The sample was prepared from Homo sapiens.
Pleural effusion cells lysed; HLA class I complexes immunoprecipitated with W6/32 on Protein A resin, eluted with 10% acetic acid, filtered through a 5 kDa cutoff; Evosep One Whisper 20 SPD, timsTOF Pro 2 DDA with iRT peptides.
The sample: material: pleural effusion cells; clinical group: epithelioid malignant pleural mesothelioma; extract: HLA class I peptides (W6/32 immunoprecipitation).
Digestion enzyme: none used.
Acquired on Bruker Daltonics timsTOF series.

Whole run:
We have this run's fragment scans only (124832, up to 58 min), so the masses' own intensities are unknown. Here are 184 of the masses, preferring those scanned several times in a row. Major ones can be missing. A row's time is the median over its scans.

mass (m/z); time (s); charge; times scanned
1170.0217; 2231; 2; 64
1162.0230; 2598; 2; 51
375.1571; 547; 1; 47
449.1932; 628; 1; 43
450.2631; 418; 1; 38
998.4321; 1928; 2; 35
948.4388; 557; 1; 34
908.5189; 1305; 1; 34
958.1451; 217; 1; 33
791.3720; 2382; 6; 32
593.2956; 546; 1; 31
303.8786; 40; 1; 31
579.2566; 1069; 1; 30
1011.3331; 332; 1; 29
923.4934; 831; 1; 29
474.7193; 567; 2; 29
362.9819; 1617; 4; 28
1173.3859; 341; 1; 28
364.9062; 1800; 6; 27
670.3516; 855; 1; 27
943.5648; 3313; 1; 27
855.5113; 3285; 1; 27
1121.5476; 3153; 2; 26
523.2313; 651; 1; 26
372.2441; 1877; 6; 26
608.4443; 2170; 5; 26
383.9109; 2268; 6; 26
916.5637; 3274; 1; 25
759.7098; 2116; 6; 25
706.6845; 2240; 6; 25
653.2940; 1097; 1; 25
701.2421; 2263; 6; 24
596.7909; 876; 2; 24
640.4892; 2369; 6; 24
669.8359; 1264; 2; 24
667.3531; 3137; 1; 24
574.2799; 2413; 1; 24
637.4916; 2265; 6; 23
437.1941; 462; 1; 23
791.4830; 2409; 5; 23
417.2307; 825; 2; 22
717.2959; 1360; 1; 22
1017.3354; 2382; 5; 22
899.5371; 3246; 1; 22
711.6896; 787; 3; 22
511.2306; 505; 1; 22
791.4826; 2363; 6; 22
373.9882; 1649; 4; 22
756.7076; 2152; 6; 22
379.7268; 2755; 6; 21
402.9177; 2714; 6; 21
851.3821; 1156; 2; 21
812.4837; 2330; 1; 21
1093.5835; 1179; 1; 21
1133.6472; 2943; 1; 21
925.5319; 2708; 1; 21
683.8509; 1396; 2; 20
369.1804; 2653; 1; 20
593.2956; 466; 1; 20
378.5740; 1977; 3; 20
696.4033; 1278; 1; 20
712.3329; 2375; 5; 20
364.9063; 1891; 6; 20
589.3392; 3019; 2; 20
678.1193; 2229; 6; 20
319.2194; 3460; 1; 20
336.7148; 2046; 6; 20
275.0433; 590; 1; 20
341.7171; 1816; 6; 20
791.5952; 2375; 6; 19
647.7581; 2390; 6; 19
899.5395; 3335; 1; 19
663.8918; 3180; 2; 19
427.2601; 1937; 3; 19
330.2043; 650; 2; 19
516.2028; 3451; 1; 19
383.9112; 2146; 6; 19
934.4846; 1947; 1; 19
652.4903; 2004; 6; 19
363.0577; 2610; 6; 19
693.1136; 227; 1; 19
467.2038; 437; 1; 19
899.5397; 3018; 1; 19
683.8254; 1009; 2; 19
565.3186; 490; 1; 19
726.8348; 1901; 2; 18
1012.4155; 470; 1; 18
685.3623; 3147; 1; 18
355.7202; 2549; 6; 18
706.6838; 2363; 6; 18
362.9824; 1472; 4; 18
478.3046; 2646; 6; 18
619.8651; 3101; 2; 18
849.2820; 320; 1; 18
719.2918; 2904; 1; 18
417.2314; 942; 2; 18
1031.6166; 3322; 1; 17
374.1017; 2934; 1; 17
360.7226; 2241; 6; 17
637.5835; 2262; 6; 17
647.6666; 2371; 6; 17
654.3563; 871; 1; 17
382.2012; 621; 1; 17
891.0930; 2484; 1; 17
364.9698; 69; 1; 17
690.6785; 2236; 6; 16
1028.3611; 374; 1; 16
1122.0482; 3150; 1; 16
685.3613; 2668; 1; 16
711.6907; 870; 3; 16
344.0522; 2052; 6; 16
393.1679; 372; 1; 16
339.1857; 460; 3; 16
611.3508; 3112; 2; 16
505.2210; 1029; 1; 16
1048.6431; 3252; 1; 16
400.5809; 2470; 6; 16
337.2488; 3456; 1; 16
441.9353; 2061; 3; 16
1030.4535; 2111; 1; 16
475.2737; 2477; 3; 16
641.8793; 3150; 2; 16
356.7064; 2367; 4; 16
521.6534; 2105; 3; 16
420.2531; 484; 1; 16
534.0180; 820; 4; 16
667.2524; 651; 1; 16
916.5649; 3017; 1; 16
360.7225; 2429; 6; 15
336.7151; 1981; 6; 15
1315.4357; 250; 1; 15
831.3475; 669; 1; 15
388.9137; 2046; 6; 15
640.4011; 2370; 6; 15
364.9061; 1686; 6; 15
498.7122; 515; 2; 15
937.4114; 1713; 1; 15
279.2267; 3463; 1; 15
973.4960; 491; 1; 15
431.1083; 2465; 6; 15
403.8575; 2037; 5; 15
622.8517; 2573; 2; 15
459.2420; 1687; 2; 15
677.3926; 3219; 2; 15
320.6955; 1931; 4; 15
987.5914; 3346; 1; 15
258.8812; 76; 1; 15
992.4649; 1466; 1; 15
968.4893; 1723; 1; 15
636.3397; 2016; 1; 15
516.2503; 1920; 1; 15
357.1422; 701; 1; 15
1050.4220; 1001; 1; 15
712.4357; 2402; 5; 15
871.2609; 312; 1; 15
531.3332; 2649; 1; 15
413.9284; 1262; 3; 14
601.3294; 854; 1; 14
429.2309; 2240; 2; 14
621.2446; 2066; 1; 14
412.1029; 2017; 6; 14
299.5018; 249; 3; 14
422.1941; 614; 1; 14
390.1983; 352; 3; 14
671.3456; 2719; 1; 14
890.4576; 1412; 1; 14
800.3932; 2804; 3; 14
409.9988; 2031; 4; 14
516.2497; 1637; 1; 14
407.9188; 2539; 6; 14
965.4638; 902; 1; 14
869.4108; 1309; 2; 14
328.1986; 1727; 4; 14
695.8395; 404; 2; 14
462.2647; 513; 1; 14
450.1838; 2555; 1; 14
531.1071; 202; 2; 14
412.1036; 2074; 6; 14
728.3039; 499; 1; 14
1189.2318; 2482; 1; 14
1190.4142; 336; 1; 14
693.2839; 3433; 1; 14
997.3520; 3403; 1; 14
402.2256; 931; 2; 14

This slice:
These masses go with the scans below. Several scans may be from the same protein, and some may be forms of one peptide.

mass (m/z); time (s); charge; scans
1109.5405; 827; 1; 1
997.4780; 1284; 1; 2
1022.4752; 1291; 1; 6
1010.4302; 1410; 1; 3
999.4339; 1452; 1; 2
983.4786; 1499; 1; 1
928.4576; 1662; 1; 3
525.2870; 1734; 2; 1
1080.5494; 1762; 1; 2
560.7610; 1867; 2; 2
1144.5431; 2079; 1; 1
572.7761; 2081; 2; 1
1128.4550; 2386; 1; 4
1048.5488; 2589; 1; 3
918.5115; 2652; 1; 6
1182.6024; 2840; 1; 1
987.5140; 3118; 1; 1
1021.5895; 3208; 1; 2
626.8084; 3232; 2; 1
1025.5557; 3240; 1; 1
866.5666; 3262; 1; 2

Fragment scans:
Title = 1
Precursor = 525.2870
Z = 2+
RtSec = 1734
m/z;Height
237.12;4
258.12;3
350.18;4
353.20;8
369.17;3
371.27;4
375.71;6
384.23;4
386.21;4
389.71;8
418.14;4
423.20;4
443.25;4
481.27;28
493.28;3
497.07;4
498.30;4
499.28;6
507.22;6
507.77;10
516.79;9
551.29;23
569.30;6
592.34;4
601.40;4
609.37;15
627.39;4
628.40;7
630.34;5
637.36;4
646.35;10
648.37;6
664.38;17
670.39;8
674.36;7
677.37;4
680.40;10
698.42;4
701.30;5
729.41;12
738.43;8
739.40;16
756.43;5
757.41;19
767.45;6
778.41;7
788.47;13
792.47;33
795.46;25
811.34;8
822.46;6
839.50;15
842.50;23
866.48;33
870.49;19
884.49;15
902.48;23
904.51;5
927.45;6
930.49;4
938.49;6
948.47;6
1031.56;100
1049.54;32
Peptide candidates: {"EQKLKWAF": "99%"}
Source protein: Hippocalcin-like protein 1 (HPCAL1, P37235) (or a close relative)
Peak annotations:
  237.12 y2
  258.12 b2
  369.17 b3-NH3
  386.21 b3
  423.20 y3
  481.27 b4-H2O
  499.28 b4
  516.79 precursor-NH3++
  551.29 y4
  609.37 b5-H2O
  627.39 b5
  664.38 y5
  792.47 y6
  795.46 b6-H2O
  866.48 b7-H2O
  884.49 b7

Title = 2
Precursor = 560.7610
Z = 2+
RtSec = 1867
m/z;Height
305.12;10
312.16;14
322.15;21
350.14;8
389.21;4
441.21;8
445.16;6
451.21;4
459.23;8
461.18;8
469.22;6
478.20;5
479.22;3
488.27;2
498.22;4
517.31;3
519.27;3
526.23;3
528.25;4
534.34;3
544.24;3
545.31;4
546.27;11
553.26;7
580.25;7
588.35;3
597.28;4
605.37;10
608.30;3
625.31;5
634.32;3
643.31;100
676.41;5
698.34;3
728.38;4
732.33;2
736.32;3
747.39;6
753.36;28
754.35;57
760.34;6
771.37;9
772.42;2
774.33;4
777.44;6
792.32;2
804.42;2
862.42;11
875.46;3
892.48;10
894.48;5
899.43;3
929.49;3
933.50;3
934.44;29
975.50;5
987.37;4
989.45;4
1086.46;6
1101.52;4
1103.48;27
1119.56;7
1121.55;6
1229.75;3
Peptide candidates: {"WYQPSFHGV": "99%"}
Source protein: Histone-arginine methyltransferase CARM1 (CARM1, Q86X55)
Peak annotations:
  312.16 y3
  322.15 a2
  350.14 b2
  459.23 y4
  461.18 b3-NH3
  469.22 int PSFH
  478.20 b3
  526.23 int PSFHG
  528.25 y5-H2O
  546.27 y5
  625.31 y6-H2O
  643.31 y6
  753.36 y7-H2O
  754.35 y7-NH3
  771.37 y7
  792.32 b6-NH3
  934.44 y8

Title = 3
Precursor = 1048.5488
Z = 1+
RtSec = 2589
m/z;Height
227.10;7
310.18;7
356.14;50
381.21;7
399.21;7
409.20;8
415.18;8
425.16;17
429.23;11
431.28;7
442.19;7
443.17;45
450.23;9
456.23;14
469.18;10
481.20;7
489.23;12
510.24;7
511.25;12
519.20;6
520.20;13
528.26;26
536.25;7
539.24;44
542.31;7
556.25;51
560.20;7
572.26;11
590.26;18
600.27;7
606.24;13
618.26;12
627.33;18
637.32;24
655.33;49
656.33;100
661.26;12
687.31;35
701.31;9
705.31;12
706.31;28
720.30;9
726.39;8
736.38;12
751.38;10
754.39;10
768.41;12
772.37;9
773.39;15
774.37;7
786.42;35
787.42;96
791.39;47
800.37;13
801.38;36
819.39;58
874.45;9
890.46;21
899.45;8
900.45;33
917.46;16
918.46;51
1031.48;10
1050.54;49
Peptide candidates: {"VYPEESLVI": "90%"}
Source protein: X-ray repair cross-complementing protein 6 (XRCC6, P12956)
Peak annotations:
  431.28 y4
  489.23 b4
  542.31 y5-H2O
  600.27 b5-H2O
  618.26 b5
  687.31 b6-H2O
  705.31 b6
  768.41 y7-H2O
  786.42 y7
  800.37 b7-H2O
  899.45 b8-H2O
  917.46 b8
  1031.48 precursor-NH3

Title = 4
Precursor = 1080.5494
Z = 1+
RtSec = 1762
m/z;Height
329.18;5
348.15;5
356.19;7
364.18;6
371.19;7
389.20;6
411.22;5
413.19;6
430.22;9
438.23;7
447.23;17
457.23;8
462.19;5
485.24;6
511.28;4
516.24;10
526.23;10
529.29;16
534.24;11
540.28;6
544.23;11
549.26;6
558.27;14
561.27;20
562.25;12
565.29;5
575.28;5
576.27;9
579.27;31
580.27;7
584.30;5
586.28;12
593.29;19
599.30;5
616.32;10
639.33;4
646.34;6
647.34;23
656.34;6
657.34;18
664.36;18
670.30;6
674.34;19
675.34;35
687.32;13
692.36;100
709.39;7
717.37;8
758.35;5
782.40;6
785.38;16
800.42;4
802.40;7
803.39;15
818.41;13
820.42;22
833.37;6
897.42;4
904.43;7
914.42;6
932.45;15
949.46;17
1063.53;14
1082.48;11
Peptide candidates: {"VYTTNIQEL": "99%"}
Source protein: Leupaxin (LPXN, O60711)
Peak annotations:
  329.18 int TNI
  356.19 int NIQ
  364.18 b3
  371.19 y3-H2O
  389.20 y3
  430.22 int TTNI
  457.23 int TNIQ
  485.24 y4-NH3
  561.27 b5-H2O
  562.25 b5-NH3
  579.27 b5
  580.27 b5 13C
  599.30 y5-NH3
  616.32 y5
  664.36 a6
  674.34 b6-H2O
  675.34 b6-NH3
  692.36 b6
  717.37 y6
  800.42 y7-H2O
  802.40 b7-H2O
  803.39 b7-NH3
  818.41 y7
  820.42 b7
  932.45 b8-NH3
  949.46 b8
  1063.53 precursor-NH3

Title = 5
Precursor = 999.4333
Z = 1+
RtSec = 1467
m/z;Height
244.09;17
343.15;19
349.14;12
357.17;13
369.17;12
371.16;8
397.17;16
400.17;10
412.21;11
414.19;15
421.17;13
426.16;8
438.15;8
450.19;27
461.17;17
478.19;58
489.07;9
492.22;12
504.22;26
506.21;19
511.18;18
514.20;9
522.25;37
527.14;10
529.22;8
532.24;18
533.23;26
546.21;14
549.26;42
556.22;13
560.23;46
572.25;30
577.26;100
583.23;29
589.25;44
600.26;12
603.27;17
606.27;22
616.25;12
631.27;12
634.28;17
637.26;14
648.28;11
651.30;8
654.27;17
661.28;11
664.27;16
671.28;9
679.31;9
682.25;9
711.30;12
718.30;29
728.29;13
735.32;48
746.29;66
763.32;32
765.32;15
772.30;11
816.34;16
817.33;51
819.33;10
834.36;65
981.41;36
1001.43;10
Peptide candidates: {"YANEVGEAF": "99%"}
Source protein: Mitochondrial fission process protein 1 (MTFP1, Q9UDX5)
Peak annotations:
  244.09 int NE
  349.14 b3
  357.17 int VGEA
  414.19 int ANEV
  450.19 a4
  461.17 b4-NH3
  478.19 b4
  522.25 y5
  549.26 a5
  560.23 b5-NH3
  577.26 b5
  634.28 b6
  651.30 y6
  735.32 a7
  746.29 b7-NH3
  763.32 b7
  765.32 y7
  816.34 b8-H2O
  817.33 b8-NH3
  819.33 y8-NH3
  834.36 b8
  981.41 precursor-H2O

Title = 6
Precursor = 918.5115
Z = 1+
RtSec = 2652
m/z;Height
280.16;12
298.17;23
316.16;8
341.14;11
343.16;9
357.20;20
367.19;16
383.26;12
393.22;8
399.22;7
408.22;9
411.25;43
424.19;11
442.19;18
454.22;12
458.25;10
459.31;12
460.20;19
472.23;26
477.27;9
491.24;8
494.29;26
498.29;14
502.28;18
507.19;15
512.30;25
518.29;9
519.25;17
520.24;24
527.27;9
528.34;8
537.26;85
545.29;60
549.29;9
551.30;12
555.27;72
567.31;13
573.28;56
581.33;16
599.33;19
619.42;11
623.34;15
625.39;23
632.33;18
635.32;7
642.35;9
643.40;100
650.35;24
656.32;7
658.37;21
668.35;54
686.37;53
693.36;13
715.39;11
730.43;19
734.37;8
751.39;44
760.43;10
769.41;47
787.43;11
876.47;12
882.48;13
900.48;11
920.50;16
Peptide candidates: {"TSSPSILTL": "99%"}
Source protein: BOS complex subunit NOMO1 (NOMO1, Q15155) (or a close relative)
Peak annotations:
  280.16 int PSI-H2O
  298.17 int PSI
  411.25 int PSIL
  442.19 b5-H2O
  459.31 y4
  460.20 b5
  512.30 int PSILT
  528.34 y5-H2O
  545.29 a6
  555.27 b6-H2O
  573.28 b6
  625.39 y6-H2O
  643.40 y6
  658.37 a7
  668.35 b7-H2O
  686.37 b7
  730.43 y7
  769.41 b8-H2O
  787.43 b8
  900.48 precursor-H2O

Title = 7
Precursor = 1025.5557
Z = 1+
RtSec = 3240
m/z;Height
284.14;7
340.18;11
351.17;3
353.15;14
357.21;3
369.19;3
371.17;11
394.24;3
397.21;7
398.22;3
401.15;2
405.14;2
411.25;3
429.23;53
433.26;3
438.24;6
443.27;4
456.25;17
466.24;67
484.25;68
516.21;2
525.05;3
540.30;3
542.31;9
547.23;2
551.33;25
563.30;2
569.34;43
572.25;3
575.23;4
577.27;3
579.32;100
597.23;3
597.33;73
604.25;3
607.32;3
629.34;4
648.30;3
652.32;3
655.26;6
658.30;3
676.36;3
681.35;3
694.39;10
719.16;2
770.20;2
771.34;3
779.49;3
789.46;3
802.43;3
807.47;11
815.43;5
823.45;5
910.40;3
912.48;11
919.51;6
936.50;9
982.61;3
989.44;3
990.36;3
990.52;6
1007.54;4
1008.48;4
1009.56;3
Peptide candidates: {"IPWSIPLEA": "99%"}
Source protein: Inositol hexakisphosphate and diphosphoinositol-pentakisphosphate kinase 2 (PPIP5K2, O43314)
Peak annotations:
  284.14 int PW
  340.18 int PLE
  353.15 int PWS-H2O
  371.17 int PWS
  397.21 b3
  398.22 b3 13C
  411.25 int SIPL
  429.23 y4
  456.25 a4
  466.24 b4-H2O
  484.25 b4
  542.31 y5
  569.34 a5
  579.32 b5-H2O
  597.33 b5
  629.34 y6
  694.39 b6
  789.46 b7-H2O
  807.47 b7
  815.43 y7
  912.48 y8
  936.50 b8
  1007.54 precursor-H2O

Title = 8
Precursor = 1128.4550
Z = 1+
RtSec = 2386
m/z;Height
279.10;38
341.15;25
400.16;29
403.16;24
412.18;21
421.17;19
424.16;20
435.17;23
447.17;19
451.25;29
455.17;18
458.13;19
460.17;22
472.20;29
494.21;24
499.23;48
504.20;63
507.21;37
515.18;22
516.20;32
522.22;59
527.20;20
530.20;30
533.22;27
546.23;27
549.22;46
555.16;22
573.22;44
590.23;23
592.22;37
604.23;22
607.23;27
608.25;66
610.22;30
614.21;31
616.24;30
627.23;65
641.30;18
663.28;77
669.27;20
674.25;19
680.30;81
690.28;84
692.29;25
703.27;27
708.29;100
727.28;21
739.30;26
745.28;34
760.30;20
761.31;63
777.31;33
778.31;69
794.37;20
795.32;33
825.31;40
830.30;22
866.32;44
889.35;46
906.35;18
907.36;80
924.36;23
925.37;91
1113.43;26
Peptide candidates: {"VYDGSWSEW": "99%"}
Source protein: Thiosulfate sulfurtransferase (TST, Q16762)
Peak annotations:
  403.16 y3-H2O
  504.20 b5-H2O
  522.22 b5
  680.30 a6
  690.28 b6-H2O
  708.29 b6
  777.31 b7-H2O
  795.32 b7
  866.32 y7
  906.35 b8-H2O
  924.36 b8

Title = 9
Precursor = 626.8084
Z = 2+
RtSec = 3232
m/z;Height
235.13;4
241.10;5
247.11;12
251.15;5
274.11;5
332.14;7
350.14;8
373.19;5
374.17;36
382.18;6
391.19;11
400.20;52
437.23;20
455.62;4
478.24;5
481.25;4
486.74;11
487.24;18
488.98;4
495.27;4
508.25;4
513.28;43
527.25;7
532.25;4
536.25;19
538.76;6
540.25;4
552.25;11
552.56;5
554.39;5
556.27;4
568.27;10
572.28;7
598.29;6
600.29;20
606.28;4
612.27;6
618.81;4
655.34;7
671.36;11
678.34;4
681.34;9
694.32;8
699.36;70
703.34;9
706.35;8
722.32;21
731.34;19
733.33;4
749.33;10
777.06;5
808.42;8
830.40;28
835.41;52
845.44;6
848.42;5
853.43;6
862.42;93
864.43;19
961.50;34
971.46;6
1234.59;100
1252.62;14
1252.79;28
Peptide candidates: {"QYVYWLHML": "99%"}
Source protein: Protein lifeguard 3 (TMBIM1, Q969X1)
Peak annotations:
  251.15 int LH
  274.11 b2-H2O
  350.14 int YW
  373.19 b3-H2O
  374.17 b3-NH3
  382.18 y3-H2O
  391.19 b3
  400.20 y3
  437.23 int WLH
  481.25 y7++
  486.74 b7-H2O++
  487.24 b7-NH3++
  495.27 y4-H2O
  513.28 y4
  536.25 b4-H2O
  552.25 b8-H2O++
  568.27 int WLHM
  600.29 int YWLH
  612.27 int YVYW
  699.36 y5
  722.32 b5-H2O
  835.41 b6-H2O
  853.43 b6
  862.42 y6
  961.50 y7
  1252.62 precursor

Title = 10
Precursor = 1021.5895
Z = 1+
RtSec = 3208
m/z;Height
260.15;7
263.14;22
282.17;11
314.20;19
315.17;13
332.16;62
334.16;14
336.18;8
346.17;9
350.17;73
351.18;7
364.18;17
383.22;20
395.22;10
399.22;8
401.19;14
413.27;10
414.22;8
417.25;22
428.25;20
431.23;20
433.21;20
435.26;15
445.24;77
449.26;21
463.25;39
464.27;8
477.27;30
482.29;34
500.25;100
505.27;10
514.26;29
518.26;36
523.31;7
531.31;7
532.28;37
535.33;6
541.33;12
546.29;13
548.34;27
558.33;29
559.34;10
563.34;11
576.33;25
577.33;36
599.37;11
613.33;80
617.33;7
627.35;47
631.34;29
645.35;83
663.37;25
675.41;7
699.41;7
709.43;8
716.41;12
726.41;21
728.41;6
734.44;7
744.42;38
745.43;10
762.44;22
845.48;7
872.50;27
Peptide candidates: {"VYSIISVQL": "99%"}
Source protein: Protein lifeguard 3 (TMBIM1, Q969X1)
Peak annotations:
  260.15 y2
  263.14 b2
  314.20 int SII
  346.17 int YSI-H2O
  350.17 b3
  364.18 int YSI
  413.27 int IISV
  428.25 y4-H2O
  435.26 a4
  445.24 b4-H2O
  463.25 b4
  477.27 int YSII
  541.33 y5-H2O
  548.34 a5
  558.33 b5-H2O
  559.34 y5
  576.33 b5
  645.35 b6-H2O
  663.37 b6
  734.44 a7
  744.42 b7-H2O
  745.43 b7-H2O 13C
  762.44 b7
  872.50 b8-H2O

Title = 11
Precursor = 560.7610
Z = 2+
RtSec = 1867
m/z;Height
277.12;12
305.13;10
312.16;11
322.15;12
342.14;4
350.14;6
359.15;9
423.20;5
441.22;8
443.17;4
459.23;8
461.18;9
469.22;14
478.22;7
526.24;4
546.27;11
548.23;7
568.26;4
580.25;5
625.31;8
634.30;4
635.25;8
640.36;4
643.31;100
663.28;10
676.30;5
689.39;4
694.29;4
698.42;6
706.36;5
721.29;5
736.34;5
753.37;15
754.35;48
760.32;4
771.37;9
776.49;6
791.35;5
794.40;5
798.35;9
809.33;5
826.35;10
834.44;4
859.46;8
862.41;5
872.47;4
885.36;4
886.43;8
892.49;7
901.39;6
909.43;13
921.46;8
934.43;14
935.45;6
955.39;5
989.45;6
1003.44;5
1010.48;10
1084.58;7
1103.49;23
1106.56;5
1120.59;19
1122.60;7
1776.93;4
Same precursor as scan 2 and at about the same time. The peaks in common include scan 2's b2, y3, y4, y5, y6, y7 and y8.
Peptide candidates: {"WYQPSFHGV": "99%"}
Source protein: Histone-arginine methyltransferase CARM1 (CARM1, Q86X55)
Peak annotations:
  312.16 y3
  322.15 y6++
  350.14 b2
  441.22 y4-H2O
  459.23 y4
  461.18 b3-NH3
  469.22 int PSFH
  478.22 b3
  526.24 int PSFHG
  546.27 y5
  625.31 y6-H2O
  643.31 y6
  753.37 y7-H2O
  754.35 y7-NH3
  771.37 y7
  791.35 b6-H2O
  809.33 b6
  934.43 y8
  935.45 y8 13C
  1003.44 b8

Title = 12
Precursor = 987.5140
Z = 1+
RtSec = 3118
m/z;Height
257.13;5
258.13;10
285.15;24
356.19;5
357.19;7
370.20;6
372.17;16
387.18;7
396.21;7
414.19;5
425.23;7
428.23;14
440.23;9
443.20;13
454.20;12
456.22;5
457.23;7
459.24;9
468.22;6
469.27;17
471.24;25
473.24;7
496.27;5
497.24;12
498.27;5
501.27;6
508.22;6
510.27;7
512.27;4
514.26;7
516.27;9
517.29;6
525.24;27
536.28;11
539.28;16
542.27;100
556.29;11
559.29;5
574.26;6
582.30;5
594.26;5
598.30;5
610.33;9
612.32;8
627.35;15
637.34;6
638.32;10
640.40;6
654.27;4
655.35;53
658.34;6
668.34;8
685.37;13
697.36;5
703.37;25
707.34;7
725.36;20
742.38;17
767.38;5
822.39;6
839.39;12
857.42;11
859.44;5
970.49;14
Peptide candidates: {"NAVWALSNL": "99%"}
Source protein: Importin subunit alpha-5 (KPNA1, P52294) (or a close relative)
Peak annotations:
  285.15 b3
  357.19 int AVW
  428.23 int AVWA
  454.20 b4-NH3
  471.24 b4
  517.29 y5
  525.24 b5-NH3
  542.27 b5
  627.35 a6
  637.34 b6-H2O
  638.32 b6-NH3
  655.35 b6
  685.37 y6-H2O
  703.37 y6
  725.36 b7-NH3
  742.38 b7
  839.39 b8-NH3
  970.49 precursor-NH3

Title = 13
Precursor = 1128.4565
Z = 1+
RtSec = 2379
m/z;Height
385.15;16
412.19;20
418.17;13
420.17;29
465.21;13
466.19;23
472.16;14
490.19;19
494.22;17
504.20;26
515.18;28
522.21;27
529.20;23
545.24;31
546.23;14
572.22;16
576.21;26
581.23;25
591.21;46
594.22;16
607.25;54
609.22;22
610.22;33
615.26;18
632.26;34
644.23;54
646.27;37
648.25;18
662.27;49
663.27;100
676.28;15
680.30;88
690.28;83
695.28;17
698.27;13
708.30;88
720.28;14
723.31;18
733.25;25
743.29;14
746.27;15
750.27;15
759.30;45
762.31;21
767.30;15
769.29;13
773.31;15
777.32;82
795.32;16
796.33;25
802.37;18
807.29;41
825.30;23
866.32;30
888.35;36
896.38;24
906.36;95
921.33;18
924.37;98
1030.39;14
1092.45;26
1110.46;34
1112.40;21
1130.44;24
The same precursor as scan 8 and at about the same time. Recurring here: scan 8's b5, b6, b7, b8 and y7.
Peptide candidates: {"VYDGSWSEW": "99%"}
Source protein: Thiosulfate sulfurtransferase (TST, Q16762)
Peak annotations:
  418.17 int GSWS
  490.19 int SWSE
  494.22 a5
  504.20 b5-H2O
  522.21 b5
  607.25 y4
  676.28 y5-H2O
  680.30 a6
  690.28 b6-H2O
  708.30 b6
  777.32 b7-H2O
  795.32 b7
  866.32 y7
  896.38 a8
  906.36 b8-H2O
  924.37 b8
  1110.46 precursor-H2O

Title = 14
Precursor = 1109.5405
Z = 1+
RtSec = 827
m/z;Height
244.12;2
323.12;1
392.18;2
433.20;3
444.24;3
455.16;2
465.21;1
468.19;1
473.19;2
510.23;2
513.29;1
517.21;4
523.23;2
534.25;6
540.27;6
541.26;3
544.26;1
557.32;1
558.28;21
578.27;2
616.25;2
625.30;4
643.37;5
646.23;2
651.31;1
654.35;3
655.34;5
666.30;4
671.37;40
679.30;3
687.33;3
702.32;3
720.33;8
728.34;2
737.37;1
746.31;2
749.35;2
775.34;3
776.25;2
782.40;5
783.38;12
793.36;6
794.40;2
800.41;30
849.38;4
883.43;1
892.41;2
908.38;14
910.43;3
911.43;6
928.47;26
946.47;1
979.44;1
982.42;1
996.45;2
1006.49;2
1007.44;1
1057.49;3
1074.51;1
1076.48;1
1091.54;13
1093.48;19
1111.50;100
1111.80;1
Peptide candidates: {"LSDKNIEQY": "99%"}
Source protein: UAP56-interacting factor (FYTTD1, Q96QD9)
Peak annotations:
  244.12 int DK
  444.24 b4
  534.25 y4-H2O
  540.27 b5-H2O
  541.26 b5-NH3
  558.28 b5
  643.37 a6
  654.35 b6-NH3
  666.30 y5
  671.37 b6
  782.40 b7-H2O
  783.38 b7-NH3
  794.40 y6
  800.41 b7
  911.43 b8-NH3
  928.47 b8
  979.44 y8-NH3
  996.45 y8
  1091.54 precursor-H2O

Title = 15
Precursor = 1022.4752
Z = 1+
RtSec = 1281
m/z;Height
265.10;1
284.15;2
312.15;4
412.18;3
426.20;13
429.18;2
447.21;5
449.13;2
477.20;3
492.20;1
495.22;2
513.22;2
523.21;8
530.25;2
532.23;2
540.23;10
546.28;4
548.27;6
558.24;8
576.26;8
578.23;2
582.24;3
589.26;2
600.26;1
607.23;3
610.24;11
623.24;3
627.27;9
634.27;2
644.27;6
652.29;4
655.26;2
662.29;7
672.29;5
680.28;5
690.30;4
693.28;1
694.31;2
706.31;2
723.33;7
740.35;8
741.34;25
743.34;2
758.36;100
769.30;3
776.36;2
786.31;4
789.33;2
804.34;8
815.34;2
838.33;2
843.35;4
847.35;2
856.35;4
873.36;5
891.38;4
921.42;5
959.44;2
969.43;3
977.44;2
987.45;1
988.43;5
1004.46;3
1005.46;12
Peptide candidates: {"TYPDVNNSI": "99%"}
Source protein: Vacuolar protein sorting-associated protein 26A (VPS26A, O75436)
Peak annotations:
  312.15 int PDV
  426.20 int PDVN
  447.21 y4
  477.20 b4
  540.23 int PDVNN
  546.28 y5
  548.27 a5
  558.24 b5-H2O
  576.26 b5
  627.27 int PDVNNS
  672.29 b6-H2O
  690.30 b6
  740.35 y7-H2O
  741.34 y7-NH3
  758.36 y7
  776.36 a7
  804.34 b7
  873.36 b8-H2O
  891.38 b8
  921.42 y8
  1004.46 precursor-H2O

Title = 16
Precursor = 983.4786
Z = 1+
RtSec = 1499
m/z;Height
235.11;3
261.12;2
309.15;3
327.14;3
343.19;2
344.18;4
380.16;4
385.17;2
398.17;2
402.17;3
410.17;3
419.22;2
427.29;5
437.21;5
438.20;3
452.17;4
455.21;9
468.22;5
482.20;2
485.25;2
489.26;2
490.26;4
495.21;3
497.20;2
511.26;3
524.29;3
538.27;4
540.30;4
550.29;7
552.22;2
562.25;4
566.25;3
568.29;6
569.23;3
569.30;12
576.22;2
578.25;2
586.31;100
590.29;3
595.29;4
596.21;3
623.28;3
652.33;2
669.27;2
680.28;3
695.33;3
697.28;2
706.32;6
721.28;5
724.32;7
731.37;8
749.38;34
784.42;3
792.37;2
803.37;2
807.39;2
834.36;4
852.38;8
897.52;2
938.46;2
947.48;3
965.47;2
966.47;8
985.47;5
Peptide candidates: {"AYYPAGTQL": "99%"}
Source protein: Epithelial splicing regulatory protein 1 (ESRP1, Q6NXG1)
Peak annotations:
  235.11 b2
  261.12 int YP
  343.19 y3-H2O
  398.17 b3
  455.21 int PAGTQ
  489.26 y5
  495.21 b4
  566.25 b5
  568.29 y6-H2O
  569.30 y6-NH3
  586.31 y6
  595.29 a6
  623.28 b6
  706.32 b7-H2O
  724.32 b7
  731.37 y7-H2O
  749.38 y7
  834.36 b8-H2O
  852.38 b8
  965.47 precursor-H2O
  966.47 precursor-NH3

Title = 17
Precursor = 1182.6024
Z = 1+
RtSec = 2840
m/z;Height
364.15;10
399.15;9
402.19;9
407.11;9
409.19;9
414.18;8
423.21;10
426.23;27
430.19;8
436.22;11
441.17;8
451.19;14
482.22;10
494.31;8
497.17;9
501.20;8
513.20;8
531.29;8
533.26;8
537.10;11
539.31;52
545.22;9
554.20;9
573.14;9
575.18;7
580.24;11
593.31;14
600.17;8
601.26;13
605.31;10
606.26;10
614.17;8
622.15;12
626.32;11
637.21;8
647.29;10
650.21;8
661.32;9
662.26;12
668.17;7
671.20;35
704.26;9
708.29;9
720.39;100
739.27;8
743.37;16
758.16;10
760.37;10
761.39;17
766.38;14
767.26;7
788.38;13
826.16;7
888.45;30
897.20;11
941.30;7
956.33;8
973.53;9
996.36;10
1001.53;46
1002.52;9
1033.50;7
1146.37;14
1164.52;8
Peptide candidates: {"FTDVPSIQIY": "60%", "LSMLSDLQIY": "30%"}
Source protein: CLIP-associating protein 2 (CLASP2, O75122), if the peptide is right
Peak annotations (top candidate):
  364.15 b3
  423.21 y3
  426.23 int PSIQ
  539.31 int PSIQI
  605.31 y5-H2O
  647.29 b6
  720.39 y6
  760.37 b7
  888.45 b8
  973.53 a9
  1001.53 b9

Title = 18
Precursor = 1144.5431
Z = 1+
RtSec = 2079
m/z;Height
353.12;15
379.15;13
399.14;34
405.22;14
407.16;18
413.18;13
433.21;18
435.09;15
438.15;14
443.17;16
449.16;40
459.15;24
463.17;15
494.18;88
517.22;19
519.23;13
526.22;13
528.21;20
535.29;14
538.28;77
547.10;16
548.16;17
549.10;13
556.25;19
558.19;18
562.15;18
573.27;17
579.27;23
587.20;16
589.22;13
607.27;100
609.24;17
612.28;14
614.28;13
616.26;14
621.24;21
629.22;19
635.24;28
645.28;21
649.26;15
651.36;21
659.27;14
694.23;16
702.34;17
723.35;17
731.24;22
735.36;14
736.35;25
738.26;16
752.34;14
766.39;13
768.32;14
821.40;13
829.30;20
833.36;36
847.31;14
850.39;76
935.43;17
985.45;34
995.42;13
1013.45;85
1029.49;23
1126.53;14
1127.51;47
Peptide candidates: {"NYTDIKDYL": "99%"}
Source protein: NAD-capped RNA hydrolase NUDT12 (NUDT12, Q9BQG2)
Peak annotations:
  379.15 b3
  494.18 b4
  538.28 y4
  579.27 a5
  607.27 b5
  651.36 y5
  735.36 b6
  766.39 y6
  833.36 b7-NH3
  850.39 b7
  985.45 a8
  995.42 b8-H2O
  1013.45 b8
  1126.53 precursor-H2O
  1127.51 precursor-NH3

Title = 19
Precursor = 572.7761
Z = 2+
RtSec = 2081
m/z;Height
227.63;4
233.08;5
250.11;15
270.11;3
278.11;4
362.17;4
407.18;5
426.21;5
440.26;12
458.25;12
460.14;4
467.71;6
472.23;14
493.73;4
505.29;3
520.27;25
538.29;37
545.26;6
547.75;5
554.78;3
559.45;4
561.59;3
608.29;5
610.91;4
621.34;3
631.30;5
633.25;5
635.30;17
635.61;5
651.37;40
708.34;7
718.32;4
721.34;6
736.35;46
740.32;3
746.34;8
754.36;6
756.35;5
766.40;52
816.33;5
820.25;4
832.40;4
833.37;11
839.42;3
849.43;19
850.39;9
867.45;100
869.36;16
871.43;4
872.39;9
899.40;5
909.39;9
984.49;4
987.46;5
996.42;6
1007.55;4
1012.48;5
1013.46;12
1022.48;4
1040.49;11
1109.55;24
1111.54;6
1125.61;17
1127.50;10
Same neutral mass as scan 18, at another charge and at about the same time. Recurring here: that scan's b7, b8, y4, y5 and y6.
Peptide candidates: {"NYTDIKDYL": "99%"}
Source protein: NAD-capped RNA hydrolase NUDT12 (NUDT12, Q9BQG2)
Peak annotations:
  250.11 a2
  278.11 b2
  472.23 int DIKD
  520.27 y4-H2O
  538.29 y4
  651.37 y5
  766.40 y6
  832.40 b7-H2O
  833.37 b7-NH3
  849.43 y7-H2O
  850.39 b7
  867.45 y7
  996.42 b8-NH3
  1012.48 y8-H2O
  1013.46 b8

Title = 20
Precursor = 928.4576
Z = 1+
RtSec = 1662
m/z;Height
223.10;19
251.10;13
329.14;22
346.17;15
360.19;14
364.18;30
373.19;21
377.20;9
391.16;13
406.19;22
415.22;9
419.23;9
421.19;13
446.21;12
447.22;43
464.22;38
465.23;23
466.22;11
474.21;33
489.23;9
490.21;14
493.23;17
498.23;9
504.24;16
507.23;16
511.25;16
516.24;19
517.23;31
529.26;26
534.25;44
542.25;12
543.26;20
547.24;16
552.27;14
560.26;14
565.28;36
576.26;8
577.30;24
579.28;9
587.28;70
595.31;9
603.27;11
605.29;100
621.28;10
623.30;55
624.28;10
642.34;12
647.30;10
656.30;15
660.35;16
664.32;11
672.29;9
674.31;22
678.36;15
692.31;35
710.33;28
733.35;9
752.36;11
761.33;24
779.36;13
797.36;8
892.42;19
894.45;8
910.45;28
Peptide candidates: {"SYLTSASSL": "99%"}
Source protein: E3 ubiquitin-protein ligase UBR5 (UBR5, O95071)
Peak annotations:
  223.10 a2
  251.10 b2
  364.18 b3
  377.20 y4
  447.22 b4-H2O
  465.23 b4
  534.25 b5-H2O
  552.27 b5
  565.28 y6
  595.31 a6
  605.29 b6-H2O
  623.30 b6
  660.35 y7-H2O
  678.36 y7
  692.31 b7-H2O
  710.33 b7
  779.36 b8-H2O
  797.36 b8
  910.45 precursor-H2O

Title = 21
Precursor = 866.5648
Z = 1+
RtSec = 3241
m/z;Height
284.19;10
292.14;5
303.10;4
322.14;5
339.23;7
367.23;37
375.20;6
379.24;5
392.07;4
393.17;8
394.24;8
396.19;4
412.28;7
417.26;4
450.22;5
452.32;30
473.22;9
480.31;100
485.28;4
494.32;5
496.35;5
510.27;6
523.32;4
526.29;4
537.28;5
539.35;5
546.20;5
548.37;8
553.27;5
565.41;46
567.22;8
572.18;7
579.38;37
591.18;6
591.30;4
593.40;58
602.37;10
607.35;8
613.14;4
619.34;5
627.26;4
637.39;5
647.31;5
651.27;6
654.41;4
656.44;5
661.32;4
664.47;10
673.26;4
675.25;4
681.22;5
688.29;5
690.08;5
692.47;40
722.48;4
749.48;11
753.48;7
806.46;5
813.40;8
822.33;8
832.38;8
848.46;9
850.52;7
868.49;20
Peptide candidates: {"LPVGLIVGV": "90%"}
Source protein: Tumor necrosis factor receptor superfamily member 1B (TNFRSF1B, P20333)
Peak annotations:
  284.19 int GLI
  339.23 a4
  367.23 b4
  452.32 a5
  480.31 b5
  565.41 a6
  579.38 int PVGLIV
  593.40 b6
  656.44 y7
  664.47 a7
  692.47 b7
  749.48 b8
  753.48 y8

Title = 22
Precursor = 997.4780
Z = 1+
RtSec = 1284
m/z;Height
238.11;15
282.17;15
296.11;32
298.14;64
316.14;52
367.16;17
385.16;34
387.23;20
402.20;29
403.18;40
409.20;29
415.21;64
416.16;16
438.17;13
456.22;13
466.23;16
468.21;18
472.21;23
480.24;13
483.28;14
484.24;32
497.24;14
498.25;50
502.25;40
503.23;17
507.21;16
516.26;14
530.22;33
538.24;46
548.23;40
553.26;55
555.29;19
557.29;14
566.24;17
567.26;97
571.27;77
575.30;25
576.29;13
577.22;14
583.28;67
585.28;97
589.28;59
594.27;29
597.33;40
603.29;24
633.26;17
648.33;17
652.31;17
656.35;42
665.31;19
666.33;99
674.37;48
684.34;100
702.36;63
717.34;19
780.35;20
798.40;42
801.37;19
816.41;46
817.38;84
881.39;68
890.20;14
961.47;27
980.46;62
Peptide candidates: {"VSEVSSLNY": "99%"}
Source protein: Zinc finger protein Rlf (RLF, Q13129)
Peak annotations:
  296.11 y2
  316.14 b3
  387.23 a4
  402.20 int SSLN
  403.18 int SEVS
  409.20 y3
  415.21 b4
  484.24 b5-H2O
  502.25 b5
  566.24 y5-NH3
  571.27 b6-H2O
  583.28 y5
  589.28 b6
  665.31 y6-NH3
  674.37 a7
  684.34 b7-H2O
  702.36 b7
  798.40 b8-H2O
  816.41 b8
  881.39 y8-NH3
  980.46 precursor-NH3

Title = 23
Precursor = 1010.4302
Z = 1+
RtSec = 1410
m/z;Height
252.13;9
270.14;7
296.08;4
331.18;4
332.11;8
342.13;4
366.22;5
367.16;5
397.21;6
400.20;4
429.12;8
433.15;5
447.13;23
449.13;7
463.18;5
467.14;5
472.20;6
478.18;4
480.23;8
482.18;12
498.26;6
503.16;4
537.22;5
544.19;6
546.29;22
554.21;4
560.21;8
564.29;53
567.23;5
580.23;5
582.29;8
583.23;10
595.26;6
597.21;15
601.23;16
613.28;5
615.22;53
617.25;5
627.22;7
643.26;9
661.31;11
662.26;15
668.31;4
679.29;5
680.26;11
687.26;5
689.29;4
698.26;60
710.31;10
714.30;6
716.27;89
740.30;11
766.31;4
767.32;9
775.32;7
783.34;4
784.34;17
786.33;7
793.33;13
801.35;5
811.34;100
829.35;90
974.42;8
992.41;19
Peptide candidates: {"DTDDPATLY": "99%"}
Source protein: Tumor necrosis factor receptor superfamily member 1A (TNFRSF1A, P19438)
Peak annotations:
  252.13 int PAT-H2O
  270.14 int PAT
  332.11 b3
  429.12 b4-H2O
  447.13 b4
  544.19 b5
  546.29 y5-H2O
  564.29 y5
  597.21 b6-H2O
  615.22 b6
  661.31 y6-H2O
  698.26 b7-H2O
  716.27 b7
  801.35 a8
  811.34 b8-H2O
  829.35 b8
  992.41 precursor-H2O

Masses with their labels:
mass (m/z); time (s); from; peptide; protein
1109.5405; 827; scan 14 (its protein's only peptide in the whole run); LSDKNIEQY; FYTTD1 (rests on one peptide)
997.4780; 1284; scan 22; VSEVSSLNY; RLF
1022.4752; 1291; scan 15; TYPDVNNSI; VPS26A
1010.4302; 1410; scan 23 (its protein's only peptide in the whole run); DTDDPATLY; TNFRSF1A (rests on one peptide)
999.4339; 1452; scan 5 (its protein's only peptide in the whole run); YANEVGEAF; MTFP1 (rests on one peptide)
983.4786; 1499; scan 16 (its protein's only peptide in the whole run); AYYPAGTQL; ESRP1 (rests on one peptide)
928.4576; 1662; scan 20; SYLTSASSL; UBR5
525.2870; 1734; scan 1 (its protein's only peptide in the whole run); EQKLKWAF; HPCAL1 (or a close relative) (rests on one peptide)
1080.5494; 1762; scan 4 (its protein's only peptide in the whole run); VYTTNIQEL; LPXN (rests on one peptide)
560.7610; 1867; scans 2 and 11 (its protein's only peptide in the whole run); WYQPSFHGV; CARM1 (rests on one peptide)
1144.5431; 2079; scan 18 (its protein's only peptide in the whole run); NYTDIKDYL; NUDT12 (rests on one peptide)
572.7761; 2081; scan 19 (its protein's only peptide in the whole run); NYTDIKDYL; NUDT12 (rests on one peptide)
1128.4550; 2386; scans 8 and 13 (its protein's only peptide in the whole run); VYDGSWSEW; TST (rests on one peptide)
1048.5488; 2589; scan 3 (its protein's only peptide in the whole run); VYPEESLVI; XRCC6 (rests on one peptide)
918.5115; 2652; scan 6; TSSPSILTL; NOMO1 (or a close relative)
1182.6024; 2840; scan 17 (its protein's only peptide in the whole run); FTDVPSIQIY (uncertain); CLASP2, if the peptide is right (rests on one peptide)
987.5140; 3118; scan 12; NAVWALSNL; KPNA1 (or a close relative)
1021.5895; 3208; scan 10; VYSIISVQL; TMBIM1
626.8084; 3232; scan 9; QYVYWLHML; TMBIM1
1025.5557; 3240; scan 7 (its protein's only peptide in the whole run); IPWSIPLEA; PPIP5K2 (rests on one peptide)
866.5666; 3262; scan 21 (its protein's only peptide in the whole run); LPVGLIVGV; TNFRSF1B (rests on one peptide)

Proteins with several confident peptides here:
- Scans 9 and 10: 2 peptides of Protein lifeguard 3 (TMBIM1, Q969X1). These scans cover residues 102-110 and 244-252 of its 311 residues.